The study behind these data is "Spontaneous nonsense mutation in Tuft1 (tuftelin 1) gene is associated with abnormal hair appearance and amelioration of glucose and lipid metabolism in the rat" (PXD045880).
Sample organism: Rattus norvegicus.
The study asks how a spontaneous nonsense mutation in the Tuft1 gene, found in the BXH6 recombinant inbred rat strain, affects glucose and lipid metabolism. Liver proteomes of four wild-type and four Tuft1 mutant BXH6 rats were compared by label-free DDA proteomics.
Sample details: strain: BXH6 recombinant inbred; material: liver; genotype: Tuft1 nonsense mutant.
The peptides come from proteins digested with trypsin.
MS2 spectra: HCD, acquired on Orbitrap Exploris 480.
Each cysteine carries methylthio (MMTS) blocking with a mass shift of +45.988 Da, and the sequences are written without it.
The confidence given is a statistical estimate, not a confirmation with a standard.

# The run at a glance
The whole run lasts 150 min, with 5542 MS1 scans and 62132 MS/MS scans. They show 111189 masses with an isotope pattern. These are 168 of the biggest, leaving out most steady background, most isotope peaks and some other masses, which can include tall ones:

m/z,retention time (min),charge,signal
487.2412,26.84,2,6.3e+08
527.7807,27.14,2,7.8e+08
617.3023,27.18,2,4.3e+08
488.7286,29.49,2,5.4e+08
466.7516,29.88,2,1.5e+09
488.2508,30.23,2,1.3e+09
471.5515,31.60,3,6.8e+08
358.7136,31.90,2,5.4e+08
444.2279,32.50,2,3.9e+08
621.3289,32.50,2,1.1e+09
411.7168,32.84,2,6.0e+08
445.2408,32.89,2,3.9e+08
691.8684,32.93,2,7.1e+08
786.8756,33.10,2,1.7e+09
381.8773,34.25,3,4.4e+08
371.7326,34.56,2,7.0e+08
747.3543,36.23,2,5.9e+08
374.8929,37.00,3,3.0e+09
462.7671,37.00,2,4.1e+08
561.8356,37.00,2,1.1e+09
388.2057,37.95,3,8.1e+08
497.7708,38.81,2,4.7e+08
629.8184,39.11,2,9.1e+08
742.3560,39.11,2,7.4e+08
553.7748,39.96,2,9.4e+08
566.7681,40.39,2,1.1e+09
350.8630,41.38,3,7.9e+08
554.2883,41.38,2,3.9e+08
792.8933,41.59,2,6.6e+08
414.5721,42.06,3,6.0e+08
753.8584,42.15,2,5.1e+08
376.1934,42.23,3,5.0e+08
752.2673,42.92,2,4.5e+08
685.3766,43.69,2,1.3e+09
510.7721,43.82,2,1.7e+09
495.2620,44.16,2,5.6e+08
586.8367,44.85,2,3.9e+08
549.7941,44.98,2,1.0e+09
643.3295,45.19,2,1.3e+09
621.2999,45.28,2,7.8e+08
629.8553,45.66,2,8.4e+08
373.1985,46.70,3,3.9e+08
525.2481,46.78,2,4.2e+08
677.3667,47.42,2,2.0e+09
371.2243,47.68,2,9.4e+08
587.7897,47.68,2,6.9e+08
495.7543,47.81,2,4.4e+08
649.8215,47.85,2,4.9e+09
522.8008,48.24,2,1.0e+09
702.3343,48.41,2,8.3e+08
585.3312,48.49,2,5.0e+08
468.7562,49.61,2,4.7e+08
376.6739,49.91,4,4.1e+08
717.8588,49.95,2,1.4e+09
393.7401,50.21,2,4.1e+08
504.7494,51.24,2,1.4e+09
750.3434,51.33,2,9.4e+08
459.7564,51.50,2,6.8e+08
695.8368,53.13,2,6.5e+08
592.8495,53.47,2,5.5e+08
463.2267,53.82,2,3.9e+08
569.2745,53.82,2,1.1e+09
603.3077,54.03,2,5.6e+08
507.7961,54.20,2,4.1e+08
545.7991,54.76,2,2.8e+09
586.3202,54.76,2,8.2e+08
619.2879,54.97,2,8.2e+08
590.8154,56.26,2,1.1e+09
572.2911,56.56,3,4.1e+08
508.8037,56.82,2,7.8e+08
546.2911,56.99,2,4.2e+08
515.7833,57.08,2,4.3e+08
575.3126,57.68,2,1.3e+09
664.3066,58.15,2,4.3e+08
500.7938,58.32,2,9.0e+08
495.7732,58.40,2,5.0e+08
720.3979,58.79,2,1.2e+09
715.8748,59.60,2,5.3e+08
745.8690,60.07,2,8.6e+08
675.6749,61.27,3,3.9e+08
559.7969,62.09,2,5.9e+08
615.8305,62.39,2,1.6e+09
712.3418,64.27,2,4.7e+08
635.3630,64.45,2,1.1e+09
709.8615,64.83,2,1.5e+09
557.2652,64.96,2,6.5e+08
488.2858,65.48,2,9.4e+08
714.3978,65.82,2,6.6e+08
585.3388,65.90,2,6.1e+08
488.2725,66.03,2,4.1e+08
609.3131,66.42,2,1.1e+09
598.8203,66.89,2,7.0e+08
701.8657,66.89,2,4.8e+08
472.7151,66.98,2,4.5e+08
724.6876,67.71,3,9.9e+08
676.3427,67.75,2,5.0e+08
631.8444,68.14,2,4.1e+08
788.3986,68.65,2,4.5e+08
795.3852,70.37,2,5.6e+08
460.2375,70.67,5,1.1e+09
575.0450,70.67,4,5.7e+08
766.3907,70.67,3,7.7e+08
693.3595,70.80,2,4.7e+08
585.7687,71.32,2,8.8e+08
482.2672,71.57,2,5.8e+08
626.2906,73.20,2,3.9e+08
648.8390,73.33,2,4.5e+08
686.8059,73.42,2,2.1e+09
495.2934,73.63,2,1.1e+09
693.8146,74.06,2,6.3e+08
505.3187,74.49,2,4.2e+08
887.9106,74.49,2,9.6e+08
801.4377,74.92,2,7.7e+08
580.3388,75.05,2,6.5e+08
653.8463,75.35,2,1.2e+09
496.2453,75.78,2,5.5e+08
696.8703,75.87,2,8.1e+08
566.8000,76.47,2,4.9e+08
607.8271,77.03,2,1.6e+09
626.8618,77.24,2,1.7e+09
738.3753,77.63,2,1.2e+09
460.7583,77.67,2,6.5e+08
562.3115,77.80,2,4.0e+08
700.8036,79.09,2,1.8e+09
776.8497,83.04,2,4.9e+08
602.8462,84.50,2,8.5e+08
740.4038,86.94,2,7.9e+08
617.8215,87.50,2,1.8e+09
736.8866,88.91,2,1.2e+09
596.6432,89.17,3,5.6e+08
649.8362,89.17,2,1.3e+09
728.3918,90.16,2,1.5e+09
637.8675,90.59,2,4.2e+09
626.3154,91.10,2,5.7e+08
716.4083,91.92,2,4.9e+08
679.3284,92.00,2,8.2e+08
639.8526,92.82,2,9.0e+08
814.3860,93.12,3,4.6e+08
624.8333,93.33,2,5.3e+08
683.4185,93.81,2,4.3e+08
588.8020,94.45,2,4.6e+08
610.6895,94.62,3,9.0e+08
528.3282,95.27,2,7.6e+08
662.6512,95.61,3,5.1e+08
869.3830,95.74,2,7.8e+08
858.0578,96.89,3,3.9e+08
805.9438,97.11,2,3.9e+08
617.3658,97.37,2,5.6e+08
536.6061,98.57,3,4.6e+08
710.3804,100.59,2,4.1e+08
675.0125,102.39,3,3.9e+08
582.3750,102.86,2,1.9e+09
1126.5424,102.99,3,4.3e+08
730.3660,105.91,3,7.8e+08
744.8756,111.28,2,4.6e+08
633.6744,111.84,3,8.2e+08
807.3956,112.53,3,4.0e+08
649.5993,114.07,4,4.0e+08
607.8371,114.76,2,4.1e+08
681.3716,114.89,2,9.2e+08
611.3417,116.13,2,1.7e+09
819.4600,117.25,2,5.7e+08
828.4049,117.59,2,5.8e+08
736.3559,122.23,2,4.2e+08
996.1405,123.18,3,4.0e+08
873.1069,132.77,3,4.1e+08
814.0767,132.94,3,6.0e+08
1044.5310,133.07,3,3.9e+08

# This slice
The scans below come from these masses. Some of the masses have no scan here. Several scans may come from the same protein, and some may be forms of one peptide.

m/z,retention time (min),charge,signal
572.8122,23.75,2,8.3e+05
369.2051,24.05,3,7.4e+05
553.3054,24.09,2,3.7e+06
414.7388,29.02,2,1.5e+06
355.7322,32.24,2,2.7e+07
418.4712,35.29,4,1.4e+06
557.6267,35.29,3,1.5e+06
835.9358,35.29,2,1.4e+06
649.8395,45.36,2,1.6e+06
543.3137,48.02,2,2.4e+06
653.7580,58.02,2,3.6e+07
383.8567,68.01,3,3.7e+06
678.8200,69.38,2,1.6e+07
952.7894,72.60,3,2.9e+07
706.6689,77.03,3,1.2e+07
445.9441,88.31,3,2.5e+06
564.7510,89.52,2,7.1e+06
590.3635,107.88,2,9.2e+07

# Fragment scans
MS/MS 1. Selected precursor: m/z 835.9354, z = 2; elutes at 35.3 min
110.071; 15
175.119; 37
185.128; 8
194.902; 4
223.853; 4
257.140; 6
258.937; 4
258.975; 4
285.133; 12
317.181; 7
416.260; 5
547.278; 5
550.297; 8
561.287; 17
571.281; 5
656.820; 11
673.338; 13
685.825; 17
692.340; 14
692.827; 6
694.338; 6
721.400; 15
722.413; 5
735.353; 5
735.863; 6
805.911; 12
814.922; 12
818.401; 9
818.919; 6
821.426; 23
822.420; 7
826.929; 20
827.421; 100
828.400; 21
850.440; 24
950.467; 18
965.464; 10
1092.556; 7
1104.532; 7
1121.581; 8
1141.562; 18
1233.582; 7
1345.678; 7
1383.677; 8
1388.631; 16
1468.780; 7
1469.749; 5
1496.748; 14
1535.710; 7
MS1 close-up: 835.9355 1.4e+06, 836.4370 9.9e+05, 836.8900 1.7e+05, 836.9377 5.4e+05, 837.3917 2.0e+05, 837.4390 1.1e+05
Leading candidate: ALVHERDEAAYGALR (99%)
Identified fragments:
* 175.119 = y1 +R
* 416.260 = y4 +GAL
* 721.400 = y7 +AAY
* 850.440 = y8 +E
* 965.464 = y9 +D
* 1121.581 = y10 +R
* 561.287 = y10^2+
* 694.338 = y12^2+ +HE
* 185.128 = b2 +AL
* 550.297 = b5 +VHE
* 821.426 = b7 +RD
* 950.467 = b8 +E
* 1092.556 = b10 +AA
* 656.820 = b12^2+ +YG
* 1383.677 = b13 +A
* 692.340 = b13^2+
* 1496.748 = b14 +L
* 1104.532 = y10-NH3
* 1233.582 = y11-NH3
* 685.825 = y12-NH3^2+
* 735.353 = y13-NH3^2+
* 826.929 = precursor-H2O^2+
* 827.421 = precursor-NH3^2+
* 110.071 = imm. H

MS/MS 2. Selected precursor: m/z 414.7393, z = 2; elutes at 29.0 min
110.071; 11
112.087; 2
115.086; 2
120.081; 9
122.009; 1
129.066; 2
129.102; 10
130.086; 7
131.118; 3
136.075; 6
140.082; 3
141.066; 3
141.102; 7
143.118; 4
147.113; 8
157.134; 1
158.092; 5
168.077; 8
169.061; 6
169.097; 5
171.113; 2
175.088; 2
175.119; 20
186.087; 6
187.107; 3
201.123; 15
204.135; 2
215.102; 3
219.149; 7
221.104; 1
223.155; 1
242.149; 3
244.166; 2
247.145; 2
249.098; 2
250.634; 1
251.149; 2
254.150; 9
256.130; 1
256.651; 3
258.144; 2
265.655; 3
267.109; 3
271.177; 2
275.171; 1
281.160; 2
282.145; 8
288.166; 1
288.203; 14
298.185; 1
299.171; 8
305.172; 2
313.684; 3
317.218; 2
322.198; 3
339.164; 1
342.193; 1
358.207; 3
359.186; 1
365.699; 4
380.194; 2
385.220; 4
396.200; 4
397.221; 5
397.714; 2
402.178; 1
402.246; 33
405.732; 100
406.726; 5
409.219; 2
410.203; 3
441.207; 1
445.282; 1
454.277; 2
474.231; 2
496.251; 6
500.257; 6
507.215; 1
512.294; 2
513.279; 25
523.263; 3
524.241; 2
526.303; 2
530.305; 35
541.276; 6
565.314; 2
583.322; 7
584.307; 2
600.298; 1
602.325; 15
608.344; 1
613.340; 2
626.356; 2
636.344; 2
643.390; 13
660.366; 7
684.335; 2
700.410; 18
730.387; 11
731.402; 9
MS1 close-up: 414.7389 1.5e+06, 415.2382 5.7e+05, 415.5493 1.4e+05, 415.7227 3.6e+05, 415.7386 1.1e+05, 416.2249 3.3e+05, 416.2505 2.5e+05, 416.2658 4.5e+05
Leading candidate: QGLQNLR (99%)
Identified fragments:
* 175.119 = y1 +R
* 288.203 = y2 +L
* 402.246 = y3 +N
* 530.305 = y4 +Q
* 265.655 = y4^2+
* 643.390 = y5 +L
* 322.198 = y5^2+
* 700.410 = y6 +G
* 186.087 = b2 +QG
* 299.171 = b3 +L
* 541.276 = b5 +QN
* 385.220 = y3-NH3
* 512.294 = y4-H2O
* 513.279 = y4-NH3
* 626.356 = y5-NH3
* 313.684 = y5-NH3^2+
* 342.193 = y6-NH3^2+
* 168.077 = b2-H2O
* 169.061 = b2-NH3
* 281.160 = b3-H2O
* 282.145 = b3-NH3
* 409.219 = b4-H2O
* 410.203 = b4-NH3
* 523.263 = b5-H2O
* 524.241 = b5-NH3
* 636.344 = b6-H2O
* 158.092 = a2
* 271.177 = a3
* 405.732 = precursor-H2O^2+
* 143.118 = internal-GL-CO
* 171.113 = internal-GL
* 242.149 = internal-LQ
* 112.087 = imm. R-NH3

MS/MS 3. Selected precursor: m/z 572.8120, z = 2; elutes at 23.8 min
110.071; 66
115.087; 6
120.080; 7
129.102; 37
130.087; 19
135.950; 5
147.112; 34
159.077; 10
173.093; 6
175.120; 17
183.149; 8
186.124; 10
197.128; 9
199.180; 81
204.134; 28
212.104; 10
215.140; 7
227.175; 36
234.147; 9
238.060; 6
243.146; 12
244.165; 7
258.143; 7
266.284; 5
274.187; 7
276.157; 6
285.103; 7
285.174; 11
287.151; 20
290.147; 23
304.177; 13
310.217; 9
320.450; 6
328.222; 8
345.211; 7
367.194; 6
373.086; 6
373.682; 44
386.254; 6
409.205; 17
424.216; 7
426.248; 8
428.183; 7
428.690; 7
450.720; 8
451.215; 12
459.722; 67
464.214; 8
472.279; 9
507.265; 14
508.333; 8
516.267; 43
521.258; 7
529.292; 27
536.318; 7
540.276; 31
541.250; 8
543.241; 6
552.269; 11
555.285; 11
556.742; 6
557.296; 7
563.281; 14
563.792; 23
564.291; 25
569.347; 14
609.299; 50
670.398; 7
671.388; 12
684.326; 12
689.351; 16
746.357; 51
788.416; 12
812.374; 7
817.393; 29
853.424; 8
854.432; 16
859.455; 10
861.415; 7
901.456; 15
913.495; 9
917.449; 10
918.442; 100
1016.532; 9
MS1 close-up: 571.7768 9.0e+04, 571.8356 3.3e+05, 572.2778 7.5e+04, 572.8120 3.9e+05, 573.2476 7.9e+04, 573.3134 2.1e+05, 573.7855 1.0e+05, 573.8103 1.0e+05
Leading candidate: LLTAHGQGYGK (99%)
Identified fragments:
* 147.112 = y1 +K
* 204.134 = y2 +G
* 367.194 = y3 +Y
* 424.216 = y4 +G
* 552.269 = y5 +Q
* 609.299 = y6 +G
* 746.357 = y7 +H
* 373.682 = y7^2+
* 817.393 = y8 +A
* 409.205 = y8^2+
* 918.442 = y9 +T
* 459.722 = y9^2+
* 516.267 = y10^2+ +L
* 227.175 = b2 +LL
* 328.222 = b3 +T
* 536.318 = b5 +AH
* 129.102 = y1-H2O
* 130.087 = y1-NH3
* 186.124 = y2-H2O
* 450.720 = y9-H2O^2+
* 451.215 = y9-NH3^2+
* 507.265 = y10-H2O^2+
* 310.217 = b3-H2O
* 199.180 = a2
* 564.291 = precursor-NH3^2+
* 173.093 = internal-TA
* 197.128 = internal-LT-H2O
* 215.140 = internal-LT
* 110.071 = imm. H

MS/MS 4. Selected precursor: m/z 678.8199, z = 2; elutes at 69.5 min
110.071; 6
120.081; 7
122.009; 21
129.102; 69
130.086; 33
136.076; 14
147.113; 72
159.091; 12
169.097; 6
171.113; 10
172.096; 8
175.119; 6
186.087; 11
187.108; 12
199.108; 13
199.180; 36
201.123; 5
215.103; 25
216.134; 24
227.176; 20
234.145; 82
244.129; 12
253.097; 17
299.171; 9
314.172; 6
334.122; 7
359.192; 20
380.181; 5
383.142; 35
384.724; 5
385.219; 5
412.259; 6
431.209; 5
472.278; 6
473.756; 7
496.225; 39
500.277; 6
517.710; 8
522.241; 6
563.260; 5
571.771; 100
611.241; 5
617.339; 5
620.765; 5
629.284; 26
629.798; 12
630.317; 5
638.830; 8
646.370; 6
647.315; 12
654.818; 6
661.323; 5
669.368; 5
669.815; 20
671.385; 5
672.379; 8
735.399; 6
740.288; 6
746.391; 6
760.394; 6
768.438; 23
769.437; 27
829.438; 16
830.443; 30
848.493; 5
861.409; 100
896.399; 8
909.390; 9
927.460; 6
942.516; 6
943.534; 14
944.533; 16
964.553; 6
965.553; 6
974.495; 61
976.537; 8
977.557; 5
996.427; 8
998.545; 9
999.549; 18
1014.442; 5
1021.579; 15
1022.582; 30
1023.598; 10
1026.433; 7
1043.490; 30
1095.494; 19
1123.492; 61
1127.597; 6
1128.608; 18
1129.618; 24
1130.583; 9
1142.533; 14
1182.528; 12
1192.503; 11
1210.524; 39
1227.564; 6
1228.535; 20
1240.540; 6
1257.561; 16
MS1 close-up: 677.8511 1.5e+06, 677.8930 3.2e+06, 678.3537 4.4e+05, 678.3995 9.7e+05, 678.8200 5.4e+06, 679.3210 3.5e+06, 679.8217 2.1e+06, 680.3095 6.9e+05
Leading candidate: VDVFREDLCSK (99%)
Identified fragments:
* 147.113 = y1 +K
* 234.145 = y2 +S
* 383.142 = y3 +C
* 496.225 = y4 +L
* 740.288 = y6 +ED
* 896.399 = y7 +R
* 522.241 = y8^2+ +F
* 1142.533 = y9 +V
* 571.771 = y9^2+
* 1257.561 = y10 +D
* 629.284 = y10^2+
* 215.103 = b2 +VD
* 314.172 = b3 +V
* 617.339 = b5 +FR
* 861.409 = b7 +ED
* 431.209 = b7^2+
* 974.495 = b8 +L
* 1123.492 = b9 +C
* 1210.524 = b10 +S
* 129.102 = y1-H2O
* 130.086 = y1-NH3
* 216.134 = y2-H2O
* 1026.433 = y8-NH3
* 563.260 = y9-NH3^2+
* 1240.540 = y10-NH3
* 620.765 = y10-NH3^2+
* 1192.503 = b10-H2O
* 187.108 = a2
* 1095.494 = a9
* 1182.528 = a10
* 669.815 = precursor-H2O^2+
* 120.081 = imm. F

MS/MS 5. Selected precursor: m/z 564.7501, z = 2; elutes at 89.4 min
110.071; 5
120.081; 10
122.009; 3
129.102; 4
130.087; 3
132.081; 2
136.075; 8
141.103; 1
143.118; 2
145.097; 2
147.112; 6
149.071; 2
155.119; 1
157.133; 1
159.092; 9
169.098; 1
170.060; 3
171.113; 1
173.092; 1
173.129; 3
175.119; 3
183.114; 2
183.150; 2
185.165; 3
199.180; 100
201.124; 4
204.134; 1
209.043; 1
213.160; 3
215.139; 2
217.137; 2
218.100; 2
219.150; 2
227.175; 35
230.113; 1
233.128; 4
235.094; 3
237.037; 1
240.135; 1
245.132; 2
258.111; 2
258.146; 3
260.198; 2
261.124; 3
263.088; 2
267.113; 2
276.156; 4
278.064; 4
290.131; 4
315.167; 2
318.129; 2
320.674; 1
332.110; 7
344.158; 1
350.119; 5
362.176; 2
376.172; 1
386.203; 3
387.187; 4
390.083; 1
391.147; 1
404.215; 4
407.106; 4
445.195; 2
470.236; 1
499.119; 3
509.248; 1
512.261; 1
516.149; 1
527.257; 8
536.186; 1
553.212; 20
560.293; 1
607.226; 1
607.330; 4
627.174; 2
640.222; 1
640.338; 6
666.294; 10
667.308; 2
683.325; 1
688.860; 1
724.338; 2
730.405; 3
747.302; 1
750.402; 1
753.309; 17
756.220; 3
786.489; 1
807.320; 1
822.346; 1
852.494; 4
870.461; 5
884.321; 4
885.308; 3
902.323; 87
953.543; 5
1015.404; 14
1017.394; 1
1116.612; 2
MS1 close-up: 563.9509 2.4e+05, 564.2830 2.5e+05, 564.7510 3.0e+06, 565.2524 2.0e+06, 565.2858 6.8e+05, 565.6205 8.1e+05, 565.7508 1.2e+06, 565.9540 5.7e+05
Leading candidate: LLCSICQEK (99%)
Identified fragments:
* 147.112 = y1 +K
* 276.156 = y2 +E
* 404.215 = y3 +Q
* 553.212 = y4 +C
* 666.294 = y5 +I
* 902.323 = y7 +CS
* 1015.404 = y8 +L
* 227.175 = b2 +LL
* 376.172 = b3 +C
* 129.102 = y1-H2O
* 130.087 = y1-NH3
* 258.146 = y2-H2O
* 386.203 = y3-H2O
* 387.187 = y3-NH3
* 536.186 = y4-NH3
* 884.321 = y7-H2O
* 445.195 = b4-H2O
* 199.180 = a2
* 173.129 = internal-SI-CO
* 183.114 = internal-SI-H2O
* 201.124 = internal-SI
* 209.043 = internal-CS-CO
* 230.113 = internal-QE-CO
* 235.094 = internal-LC-CO
* 237.037 = internal-CS
* 258.111 = internal-QE
* 263.088 = internal-LC
* 278.064 = internal-CQ
* 332.110 = internal-LCS-H2O
* 350.119 = internal-LCS
* 391.147 = internal-ICQ
* 407.106 = internal-CQE
* 499.119 = internal-CSIC

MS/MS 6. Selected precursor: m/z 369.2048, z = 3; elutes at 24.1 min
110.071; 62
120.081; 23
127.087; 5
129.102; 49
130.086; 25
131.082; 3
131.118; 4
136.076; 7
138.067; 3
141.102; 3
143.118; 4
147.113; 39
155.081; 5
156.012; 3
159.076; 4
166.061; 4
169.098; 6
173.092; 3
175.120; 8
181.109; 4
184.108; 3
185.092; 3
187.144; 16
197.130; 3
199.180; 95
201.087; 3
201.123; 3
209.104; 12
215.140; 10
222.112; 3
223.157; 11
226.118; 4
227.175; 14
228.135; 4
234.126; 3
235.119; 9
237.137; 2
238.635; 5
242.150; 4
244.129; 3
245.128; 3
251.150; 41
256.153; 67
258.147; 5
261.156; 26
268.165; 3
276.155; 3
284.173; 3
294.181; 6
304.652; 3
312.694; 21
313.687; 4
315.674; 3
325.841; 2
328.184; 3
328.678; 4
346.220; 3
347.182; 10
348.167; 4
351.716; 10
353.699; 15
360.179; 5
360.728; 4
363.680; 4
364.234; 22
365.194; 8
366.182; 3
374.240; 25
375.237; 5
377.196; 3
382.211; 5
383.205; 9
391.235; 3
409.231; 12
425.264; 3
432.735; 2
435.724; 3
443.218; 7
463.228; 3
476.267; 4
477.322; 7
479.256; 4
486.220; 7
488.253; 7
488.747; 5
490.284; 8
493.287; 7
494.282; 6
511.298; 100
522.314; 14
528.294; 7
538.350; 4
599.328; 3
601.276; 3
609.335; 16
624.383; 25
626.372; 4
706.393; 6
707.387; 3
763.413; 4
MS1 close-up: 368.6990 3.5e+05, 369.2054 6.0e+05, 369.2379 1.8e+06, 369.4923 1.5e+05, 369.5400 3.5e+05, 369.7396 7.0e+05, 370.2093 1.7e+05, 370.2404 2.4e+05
Leading candidate: IQTGPPHVEK (99%)
Identified fragments:
* 147.113 = y1 +K
* 276.155 = y2 +E
* 609.335 = y5 +PHV
* 706.393 = y6 +P
* 353.699 = y6^2+
* 763.413 = y7 +G
* 382.211 = y7^2+
* 432.735 = y8^2+ +T
* 242.150 = b2 +IQ
* 129.102 = y1-H2O
* 130.086 = y1-NH3
* 258.147 = y2-H2O
* 494.282 = y4-H2O
* 488.253 = y9-NH3^2+
* 479.256 = b5-H2O
* 110.071 = imm. H

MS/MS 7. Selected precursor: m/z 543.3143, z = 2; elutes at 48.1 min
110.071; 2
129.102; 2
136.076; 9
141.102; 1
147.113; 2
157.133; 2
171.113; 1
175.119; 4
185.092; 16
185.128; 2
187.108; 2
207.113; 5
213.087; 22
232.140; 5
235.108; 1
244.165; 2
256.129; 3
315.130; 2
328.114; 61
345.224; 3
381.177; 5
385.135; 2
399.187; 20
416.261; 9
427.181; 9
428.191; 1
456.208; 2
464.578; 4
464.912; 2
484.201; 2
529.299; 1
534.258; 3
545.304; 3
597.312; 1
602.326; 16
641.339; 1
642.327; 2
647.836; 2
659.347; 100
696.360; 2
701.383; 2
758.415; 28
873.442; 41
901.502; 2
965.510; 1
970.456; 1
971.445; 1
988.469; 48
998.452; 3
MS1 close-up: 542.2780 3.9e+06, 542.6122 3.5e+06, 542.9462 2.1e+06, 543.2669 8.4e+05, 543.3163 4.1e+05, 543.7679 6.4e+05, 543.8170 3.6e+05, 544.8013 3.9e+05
Leading candidate: LASLTAPVGEK (90%)
Identified fragments:
* 147.113 = y1 +K
* 529.299 = y5
* 701.383 = y7 +TA
* 901.502 = y9 +SL
* 185.128 = b2 +LA
* 129.102 = y1-H2O
* 157.133 = a2
* 244.165 = a3

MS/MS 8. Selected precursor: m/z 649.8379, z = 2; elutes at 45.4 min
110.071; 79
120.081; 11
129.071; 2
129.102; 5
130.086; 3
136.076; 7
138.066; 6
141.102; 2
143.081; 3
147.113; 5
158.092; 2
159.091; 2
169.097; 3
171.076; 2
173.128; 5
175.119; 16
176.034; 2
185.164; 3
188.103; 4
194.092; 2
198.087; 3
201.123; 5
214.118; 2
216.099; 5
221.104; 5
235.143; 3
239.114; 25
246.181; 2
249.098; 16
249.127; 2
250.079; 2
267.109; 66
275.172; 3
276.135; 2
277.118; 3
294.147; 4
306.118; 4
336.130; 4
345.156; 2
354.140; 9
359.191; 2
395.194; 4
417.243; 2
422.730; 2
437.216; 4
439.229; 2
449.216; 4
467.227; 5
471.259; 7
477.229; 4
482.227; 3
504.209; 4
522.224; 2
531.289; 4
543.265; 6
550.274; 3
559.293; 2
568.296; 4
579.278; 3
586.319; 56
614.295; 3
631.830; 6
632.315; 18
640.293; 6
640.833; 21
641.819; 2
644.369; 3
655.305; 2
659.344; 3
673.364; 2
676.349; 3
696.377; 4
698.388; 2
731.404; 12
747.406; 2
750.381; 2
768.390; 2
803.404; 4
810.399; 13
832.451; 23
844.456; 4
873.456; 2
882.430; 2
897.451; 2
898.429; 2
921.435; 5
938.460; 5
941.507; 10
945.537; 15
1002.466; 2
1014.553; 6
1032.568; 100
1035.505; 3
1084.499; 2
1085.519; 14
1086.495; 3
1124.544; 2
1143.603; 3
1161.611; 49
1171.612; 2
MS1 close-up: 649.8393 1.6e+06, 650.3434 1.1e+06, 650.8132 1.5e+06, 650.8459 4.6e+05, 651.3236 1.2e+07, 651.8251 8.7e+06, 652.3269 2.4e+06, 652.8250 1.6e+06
Leading candidate: HESLTSLNLER (99%)
Identified fragments:
* 175.119 = y1 +R
* 417.243 = y3 +LE
* 531.289 = y4 +N
* 644.369 = y5 +L
* 731.404 = y6 +S
* 832.451 = y7 +T
* 945.537 = y8 +L
* 1032.568 = y9 +S
* 1161.611 = y10 +E
* 267.109 = b2 +HE
* 354.140 = b3 +S
* 467.227 = b4 +L
* 655.305 = b6 +TS
* 768.390 = b7 +L
* 882.430 = b8 +N
* 158.092 = y1-NH3
* 1014.553 = y9-H2O
* 1143.603 = y10-H2O
* 249.098 = b2-H2O
* 336.130 = b3-H2O
* 449.216 = b4-H2O
* 750.381 = b7-H2O
* 239.114 = a2
* 439.229 = a4
* 640.833 = precursor-H2O^2+
* 173.128 = internal-SL-CO
* 201.123 = internal-SL
* 110.071 = imm. H

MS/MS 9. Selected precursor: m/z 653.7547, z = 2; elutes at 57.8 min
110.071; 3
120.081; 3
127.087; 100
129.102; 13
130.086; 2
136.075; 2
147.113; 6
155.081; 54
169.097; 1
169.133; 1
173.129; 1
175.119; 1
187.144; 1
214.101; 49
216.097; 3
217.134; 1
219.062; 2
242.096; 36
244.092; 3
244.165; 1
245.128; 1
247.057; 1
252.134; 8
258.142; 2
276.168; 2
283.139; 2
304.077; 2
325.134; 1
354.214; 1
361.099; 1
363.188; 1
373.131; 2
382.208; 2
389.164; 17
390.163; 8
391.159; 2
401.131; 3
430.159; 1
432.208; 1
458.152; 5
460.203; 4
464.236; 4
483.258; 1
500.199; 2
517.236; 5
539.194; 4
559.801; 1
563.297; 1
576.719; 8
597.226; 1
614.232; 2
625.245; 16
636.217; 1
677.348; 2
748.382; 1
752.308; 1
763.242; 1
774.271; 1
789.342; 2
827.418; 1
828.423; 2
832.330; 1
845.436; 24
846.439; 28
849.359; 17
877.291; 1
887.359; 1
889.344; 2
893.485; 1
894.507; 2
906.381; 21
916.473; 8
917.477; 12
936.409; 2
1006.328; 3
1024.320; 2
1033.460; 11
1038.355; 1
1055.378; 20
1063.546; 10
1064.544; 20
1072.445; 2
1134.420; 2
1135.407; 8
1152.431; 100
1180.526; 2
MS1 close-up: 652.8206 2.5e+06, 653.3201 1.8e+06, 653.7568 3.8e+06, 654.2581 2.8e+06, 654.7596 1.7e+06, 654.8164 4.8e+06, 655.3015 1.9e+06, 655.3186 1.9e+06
Leading candidate: GPPCGPVNCNEK (99%)
Identified fragments:
* 147.113 = y1 +K
* 539.194 = y4 +CNE
* 752.308 = y6 +VN
* 849.359 = y7 +P
* 906.381 = y8 +G
* 1055.378 = y9 +C
* 1152.431 = y10 +P
* 576.719 = y10^2+
* 625.245 = y11^2+ +P
* 155.081 = b2 +GP
* 252.134 = b3 +P
* 401.131 = b4 +C
* 458.152 = b5 +G
* 129.102 = y1-H2O
* 130.086 = y1-NH3
* 258.142 = y2-H2O
* 636.217 = y5-NH3
* 832.330 = y7-NH3
* 1038.355 = y9-NH3
* 1134.420 = y10-H2O
* 1135.407 = y10-NH3
* 127.087 = a2
* 430.159 = a5
* 216.097 = internal-NE-CO
* 219.062 = internal-PC-CO
* 244.092 = internal-NE
* 247.057 = internal-PC
* 304.077 = internal-PCG
* 500.199 = internal-PCGPV

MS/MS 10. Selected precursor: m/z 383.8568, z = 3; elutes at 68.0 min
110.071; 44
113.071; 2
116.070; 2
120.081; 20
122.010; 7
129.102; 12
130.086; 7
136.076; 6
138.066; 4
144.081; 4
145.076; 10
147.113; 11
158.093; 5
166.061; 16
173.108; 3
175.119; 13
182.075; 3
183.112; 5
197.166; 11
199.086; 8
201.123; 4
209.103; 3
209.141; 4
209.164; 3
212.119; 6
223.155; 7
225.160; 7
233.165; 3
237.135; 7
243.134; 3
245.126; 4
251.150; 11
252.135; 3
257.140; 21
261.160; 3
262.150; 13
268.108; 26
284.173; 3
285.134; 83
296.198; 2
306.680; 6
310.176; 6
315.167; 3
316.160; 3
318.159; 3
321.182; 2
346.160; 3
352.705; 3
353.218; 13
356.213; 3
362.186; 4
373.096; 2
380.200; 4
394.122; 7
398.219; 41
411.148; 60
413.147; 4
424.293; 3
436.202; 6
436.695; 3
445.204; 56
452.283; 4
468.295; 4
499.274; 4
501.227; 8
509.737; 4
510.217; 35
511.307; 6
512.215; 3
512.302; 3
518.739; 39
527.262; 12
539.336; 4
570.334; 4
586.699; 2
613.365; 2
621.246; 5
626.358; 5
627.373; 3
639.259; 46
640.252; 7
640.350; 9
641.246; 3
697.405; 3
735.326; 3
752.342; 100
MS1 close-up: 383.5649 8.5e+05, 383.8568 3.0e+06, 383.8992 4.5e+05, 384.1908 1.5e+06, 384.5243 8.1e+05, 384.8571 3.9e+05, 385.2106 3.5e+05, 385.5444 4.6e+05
Leading candidate: IFHLEVCSR (99%)
Identified fragments:
* 175.119 = y1 +R
* 262.150 = y2 +S
* 411.148 = y3 +C
* 510.217 = y4 +V
* 639.259 = y5 +E
* 752.342 = y6 +L
* 445.204 = y7^2+ +H
* 518.739 = y8^2+ +F
* 346.160 = y8^3+
* 261.160 = b2 +IF
* 398.219 = b3 +H
* 511.307 = b4 +L
* 640.350 = b5 +E
* 158.093 = y1-NH3
* 245.126 = y2-NH3
* 394.122 = y3-NH3
* 621.246 = y5-H2O
* 436.202 = y7-H2O^2+
* 436.695 = y7-NH3^2+
* 509.737 = y8-H2O^2+
* 233.165 = a2
* 223.155 = internal-HL-CO
* 243.134 = internal-LE
* 251.150 = internal-HL
* 257.140 = internal-FH-CO
* 285.134 = internal-FH
* 527.262 = internal-FHLE
* 110.071 = imm. H
* 120.081 = imm. F

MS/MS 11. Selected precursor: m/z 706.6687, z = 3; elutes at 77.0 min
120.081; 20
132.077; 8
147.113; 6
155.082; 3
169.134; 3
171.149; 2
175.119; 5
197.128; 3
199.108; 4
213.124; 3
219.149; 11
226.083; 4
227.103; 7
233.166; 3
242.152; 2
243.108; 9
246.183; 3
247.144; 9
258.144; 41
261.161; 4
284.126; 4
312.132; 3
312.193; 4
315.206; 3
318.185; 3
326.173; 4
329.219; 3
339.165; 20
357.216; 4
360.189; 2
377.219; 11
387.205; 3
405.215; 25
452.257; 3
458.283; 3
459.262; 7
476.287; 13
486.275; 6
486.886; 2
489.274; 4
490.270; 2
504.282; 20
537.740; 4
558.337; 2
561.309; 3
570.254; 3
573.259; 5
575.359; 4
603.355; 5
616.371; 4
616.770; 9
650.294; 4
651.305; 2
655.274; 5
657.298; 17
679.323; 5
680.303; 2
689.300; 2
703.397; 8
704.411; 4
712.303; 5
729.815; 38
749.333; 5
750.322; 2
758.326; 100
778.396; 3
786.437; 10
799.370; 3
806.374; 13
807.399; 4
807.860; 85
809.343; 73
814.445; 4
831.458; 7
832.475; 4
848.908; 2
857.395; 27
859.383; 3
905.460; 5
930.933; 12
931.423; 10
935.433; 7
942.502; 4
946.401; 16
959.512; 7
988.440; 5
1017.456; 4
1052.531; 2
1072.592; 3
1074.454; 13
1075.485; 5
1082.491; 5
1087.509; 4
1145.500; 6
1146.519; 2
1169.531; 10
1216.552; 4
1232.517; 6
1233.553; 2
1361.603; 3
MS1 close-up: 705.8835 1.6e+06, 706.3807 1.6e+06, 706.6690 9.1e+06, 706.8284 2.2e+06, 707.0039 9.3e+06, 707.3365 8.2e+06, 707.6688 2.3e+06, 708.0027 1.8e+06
Leading candidate: SGLFVVGPESAGAHPGPACYR (99%)
Identified fragments:
* 175.119 = y1 +R
* 655.274 = y5
* 712.303 = y6 +G
* 809.343 = y7 +P
* 946.401 = y8 +H
* 1017.456 = y9 +A
* 1074.454 = y10 +G
* 537.740 = y10^2+
* 1145.500 = y11 +A
* 573.259 = y11^2+
* 1232.517 = y12 +S
* 616.770 = y12^2+
* 729.815 = y14^2+ +PE
* 758.326 = y15^2+ +G
* 807.860 = y16^2+ +V
* 857.395 = y17^2+ +V
* 930.933 = y18^2+ +F
* 258.144 = b3 +SGL
* 405.215 = b4 +F
* 504.282 = b5 +V
* 603.355 = b6 +V
* 749.333 = y15-H2O^2+
* 387.205 = b4-H2O
* 486.275 = b5-H2O
* 807.399 = b18-H2O^2+
* 377.219 = a4
* 476.287 = a5
* 575.359 = a6
* 155.082 = internal-GP
* 199.108 = internal-PE-CO
* 219.149 = internal-FV-CO
* 227.103 = internal-PE
* 233.166 = internal-LF-CO
* 247.144 = internal-FV
* 261.161 = internal-LF
* 284.126 = internal-GPE
* 318.185 = internal-GLF
* 120.081 = imm. F

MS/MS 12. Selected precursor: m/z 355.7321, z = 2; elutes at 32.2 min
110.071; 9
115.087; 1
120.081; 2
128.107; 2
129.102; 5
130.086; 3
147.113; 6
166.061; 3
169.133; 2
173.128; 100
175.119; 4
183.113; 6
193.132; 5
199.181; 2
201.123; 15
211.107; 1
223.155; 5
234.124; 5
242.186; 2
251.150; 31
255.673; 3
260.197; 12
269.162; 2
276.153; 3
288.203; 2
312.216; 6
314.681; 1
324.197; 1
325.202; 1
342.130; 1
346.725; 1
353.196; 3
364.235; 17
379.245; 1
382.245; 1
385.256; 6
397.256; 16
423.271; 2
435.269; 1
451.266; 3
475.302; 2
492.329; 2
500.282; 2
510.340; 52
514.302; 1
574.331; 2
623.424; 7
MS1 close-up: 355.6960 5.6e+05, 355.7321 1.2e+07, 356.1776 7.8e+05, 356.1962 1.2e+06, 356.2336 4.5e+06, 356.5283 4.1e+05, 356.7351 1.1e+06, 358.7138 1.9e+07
Leading candidate: KPGPALK (75%)
Identified fragments:
* 147.113 = y1 +K
* 260.197 = y2 +L
* 451.266 = b5
* 129.102 = y1-H2O
* 130.086 = y1-NH3
* 242.186 = y2-H2O
* 423.271 = a5
* 346.725 = precursor-H2O^2+

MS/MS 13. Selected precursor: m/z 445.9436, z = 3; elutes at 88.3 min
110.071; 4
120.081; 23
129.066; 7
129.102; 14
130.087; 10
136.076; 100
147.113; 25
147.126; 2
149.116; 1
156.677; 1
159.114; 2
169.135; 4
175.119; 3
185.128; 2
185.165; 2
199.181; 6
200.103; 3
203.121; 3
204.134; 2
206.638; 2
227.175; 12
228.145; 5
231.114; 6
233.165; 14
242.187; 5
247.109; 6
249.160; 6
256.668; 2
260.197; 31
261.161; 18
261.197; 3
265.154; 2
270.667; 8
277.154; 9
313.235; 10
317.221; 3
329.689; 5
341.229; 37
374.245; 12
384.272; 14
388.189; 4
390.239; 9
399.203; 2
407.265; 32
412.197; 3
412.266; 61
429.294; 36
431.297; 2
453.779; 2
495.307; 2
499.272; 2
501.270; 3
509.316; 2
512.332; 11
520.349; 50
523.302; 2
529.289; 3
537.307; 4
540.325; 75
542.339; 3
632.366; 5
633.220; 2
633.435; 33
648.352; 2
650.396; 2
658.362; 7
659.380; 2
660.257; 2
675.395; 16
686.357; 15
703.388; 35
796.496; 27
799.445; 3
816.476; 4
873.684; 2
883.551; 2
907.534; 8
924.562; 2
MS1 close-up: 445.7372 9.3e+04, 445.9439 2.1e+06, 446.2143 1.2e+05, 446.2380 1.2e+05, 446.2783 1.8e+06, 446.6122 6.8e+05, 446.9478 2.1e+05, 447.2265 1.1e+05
Leading candidate: RALAQYLLFLK (99%)
Identified fragments:
* 147.113 = y1 +K
* 260.197 = y2 +L
* 407.265 = y3 +F
* 204.134 = y3^2+
* 520.349 = y4 +L
* 633.435 = y5 +L
* 317.221 = y5^2+
* 796.496 = y6 +Y
* 924.562 = y7 +Q
* 228.145 = b2 +RA
* 341.229 = b3 +L
* 412.266 = b4 +A
* 206.638 = b4^2+
* 540.325 = b5 +Q
* 270.667 = b5^2+
* 703.388 = b6 +Y
* 816.476 = b7 +L
* 129.102 = y1-H2O
* 130.087 = y1-NH3
* 242.187 = y2-H2O
* 390.239 = y3-NH3
* 907.534 = y7-NH3
* 523.302 = b5-NH3
* 686.357 = b6-NH3
* 799.445 = b7-NH3
* 313.235 = a3
* 384.272 = a4
* 512.332 = a5
* 675.395 = a6
* 185.128 = internal-AL
* 199.181 = internal-LL-CO
* 200.103 = internal-AQ
* 227.175 = internal-LL
* 233.165 = internal-LF-CO
* 249.160 = internal-YL-CO
* 261.161 = internal-LF
* 277.154 = internal-YL
* 374.245 = internal-LLF
* 537.307 = internal-YLLF
* 120.081 = imm. F
* 136.076 = imm. Y

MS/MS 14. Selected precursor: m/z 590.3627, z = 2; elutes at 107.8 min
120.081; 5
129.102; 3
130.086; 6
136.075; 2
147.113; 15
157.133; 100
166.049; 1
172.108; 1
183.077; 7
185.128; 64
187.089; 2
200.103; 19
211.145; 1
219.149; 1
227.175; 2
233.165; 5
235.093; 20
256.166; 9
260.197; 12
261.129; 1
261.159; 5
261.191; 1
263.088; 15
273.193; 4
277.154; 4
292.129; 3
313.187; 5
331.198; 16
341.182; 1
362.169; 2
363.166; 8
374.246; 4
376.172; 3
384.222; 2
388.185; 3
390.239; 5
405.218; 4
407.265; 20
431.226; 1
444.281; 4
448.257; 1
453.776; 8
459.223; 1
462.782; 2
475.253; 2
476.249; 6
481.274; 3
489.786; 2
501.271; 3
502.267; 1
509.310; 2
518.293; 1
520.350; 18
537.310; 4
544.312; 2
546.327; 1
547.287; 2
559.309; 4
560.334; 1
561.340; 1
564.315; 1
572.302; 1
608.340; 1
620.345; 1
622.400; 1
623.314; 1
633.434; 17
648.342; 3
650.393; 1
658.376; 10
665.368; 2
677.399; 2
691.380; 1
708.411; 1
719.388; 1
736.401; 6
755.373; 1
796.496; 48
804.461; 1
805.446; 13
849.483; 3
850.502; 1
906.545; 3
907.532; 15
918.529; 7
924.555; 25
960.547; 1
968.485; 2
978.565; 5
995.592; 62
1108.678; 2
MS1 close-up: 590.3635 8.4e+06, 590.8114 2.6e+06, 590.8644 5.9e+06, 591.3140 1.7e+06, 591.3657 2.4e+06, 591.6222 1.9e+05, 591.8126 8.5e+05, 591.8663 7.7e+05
Compared with scan 13, the neutral mass is about 156.10 Da lighter. The peaks in common include scan 13's y1, y2, y3, y4, y5, y6 and y7. Shifted by that mass: that scan's b3 to 185.128 (b2 here), b4 to 256.166 (b3 here), b5 to 384.222 (b4 here), b6 to 547.287 (b5 here).
Leading candidate: ALAQYLLFLK (99%)
Identified fragments:
* 147.113 = y1 +K
* 260.197 = y2 +L
* 407.265 = y3 +F
* 520.350 = y4 +L
* 633.434 = y5 +L
* 796.496 = y6 +Y
* 924.555 = y7 +Q
* 462.782 = y7^2+
* 995.592 = y8 +A
* 1108.678 = y9 +L
* 185.128 = b2 +AL
* 256.166 = b3 +A
* 384.222 = b4 +Q
* 547.287 = b5 +Y
* 129.102 = y1-H2O
* 130.086 = y1-NH3
* 390.239 = y3-NH3
* 907.532 = y7-NH3
* 978.565 = y8-NH3
* 489.786 = y8-NH3^2+
* 546.327 = y9-NH3^2+
* 157.133 = a2
* 172.108 = internal-AQ-CO
* 200.103 = internal-AQ
* 227.175 = internal-LL
* 233.165 = internal-LF-CO
* 261.159 = internal-LF
* 277.154 = internal-YL
* 292.129 = internal-QY
* 313.187 = internal-LAQ
* 363.166 = internal-AQY
* 374.246 = internal-LLF
* 476.249 = internal-LAQY
* 518.293 = internal-QYLL
* 537.310 = internal-YLLF
* 120.081 = imm. F
* 136.075 = imm. Y
Another precursor seems to contribute: CLLFVDIPSK, 2+, precursor 590.81. Ions: b2 263.088, y3 331.198, b3 376.172, y4 444.281, y5 559.309, y6 658.376, y7 805.446, y8 918.529

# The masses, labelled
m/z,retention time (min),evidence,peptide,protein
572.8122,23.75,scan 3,LLTAHGQGYGK,Trappc12
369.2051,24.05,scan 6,IQTGPPHVEK,Oplah
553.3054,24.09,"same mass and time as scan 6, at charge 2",IQTGPPHVEK,Oplah
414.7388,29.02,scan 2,QGLQNLR,Stx4
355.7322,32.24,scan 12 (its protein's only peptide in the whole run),KPGPALK (uncertain),"Phox2a, if the peptide is right (rests on one peptide)"
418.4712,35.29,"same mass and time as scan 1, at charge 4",ALVHERDEAAYGALR,Psme2
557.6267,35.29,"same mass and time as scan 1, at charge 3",ALVHERDEAAYGALR,Psme2
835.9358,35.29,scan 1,ALVHERDEAAYGALR,Psme2
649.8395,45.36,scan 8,HESLTSLNLER,Fam162a
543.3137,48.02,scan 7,LASLTAPVGEK,Trappc12
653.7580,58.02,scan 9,GPPCGPVNCNEK,Psme1
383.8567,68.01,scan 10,IFHLEVCSR,Stam
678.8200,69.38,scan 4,VDVFREDLCSK,Psme1
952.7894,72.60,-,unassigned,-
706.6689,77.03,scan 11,SGLFVVGPESAGAHPGPACYR,Oplah
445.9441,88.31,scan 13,RALAQYLLFLK,Pxmp2
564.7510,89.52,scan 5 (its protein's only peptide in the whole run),LLCSICQEK,C1h19orf12 (rests on one peptide)
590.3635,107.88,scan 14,ALAQYLLFLK,Pxmp2

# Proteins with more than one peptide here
- Scans 3 and 7: 2 peptides of Trafficking protein particle complex subunit 12 (Trappc12, D3ZE49). These scans cover residues 298-308 and 465-475 of its 798 residues.
- Scans 4 and 9: 2 peptides of Proteasome activator complex subunit 1 (Psme1, Q63797). These scans cover residues 14-24 and 98-109 of its 249 residues.
- Scans 6 and 11: 2 peptides of 5-oxoprolinase (Oplah, P97608). These scans cover residues 364-384 and 652-661 of its 1288 residues.
- Scans 13 and 14: 2 peptides of Peroxisomal membrane protein 2 (Pxmp2, G3V9N2). These scans cover residues 20-30 of its 227 residues.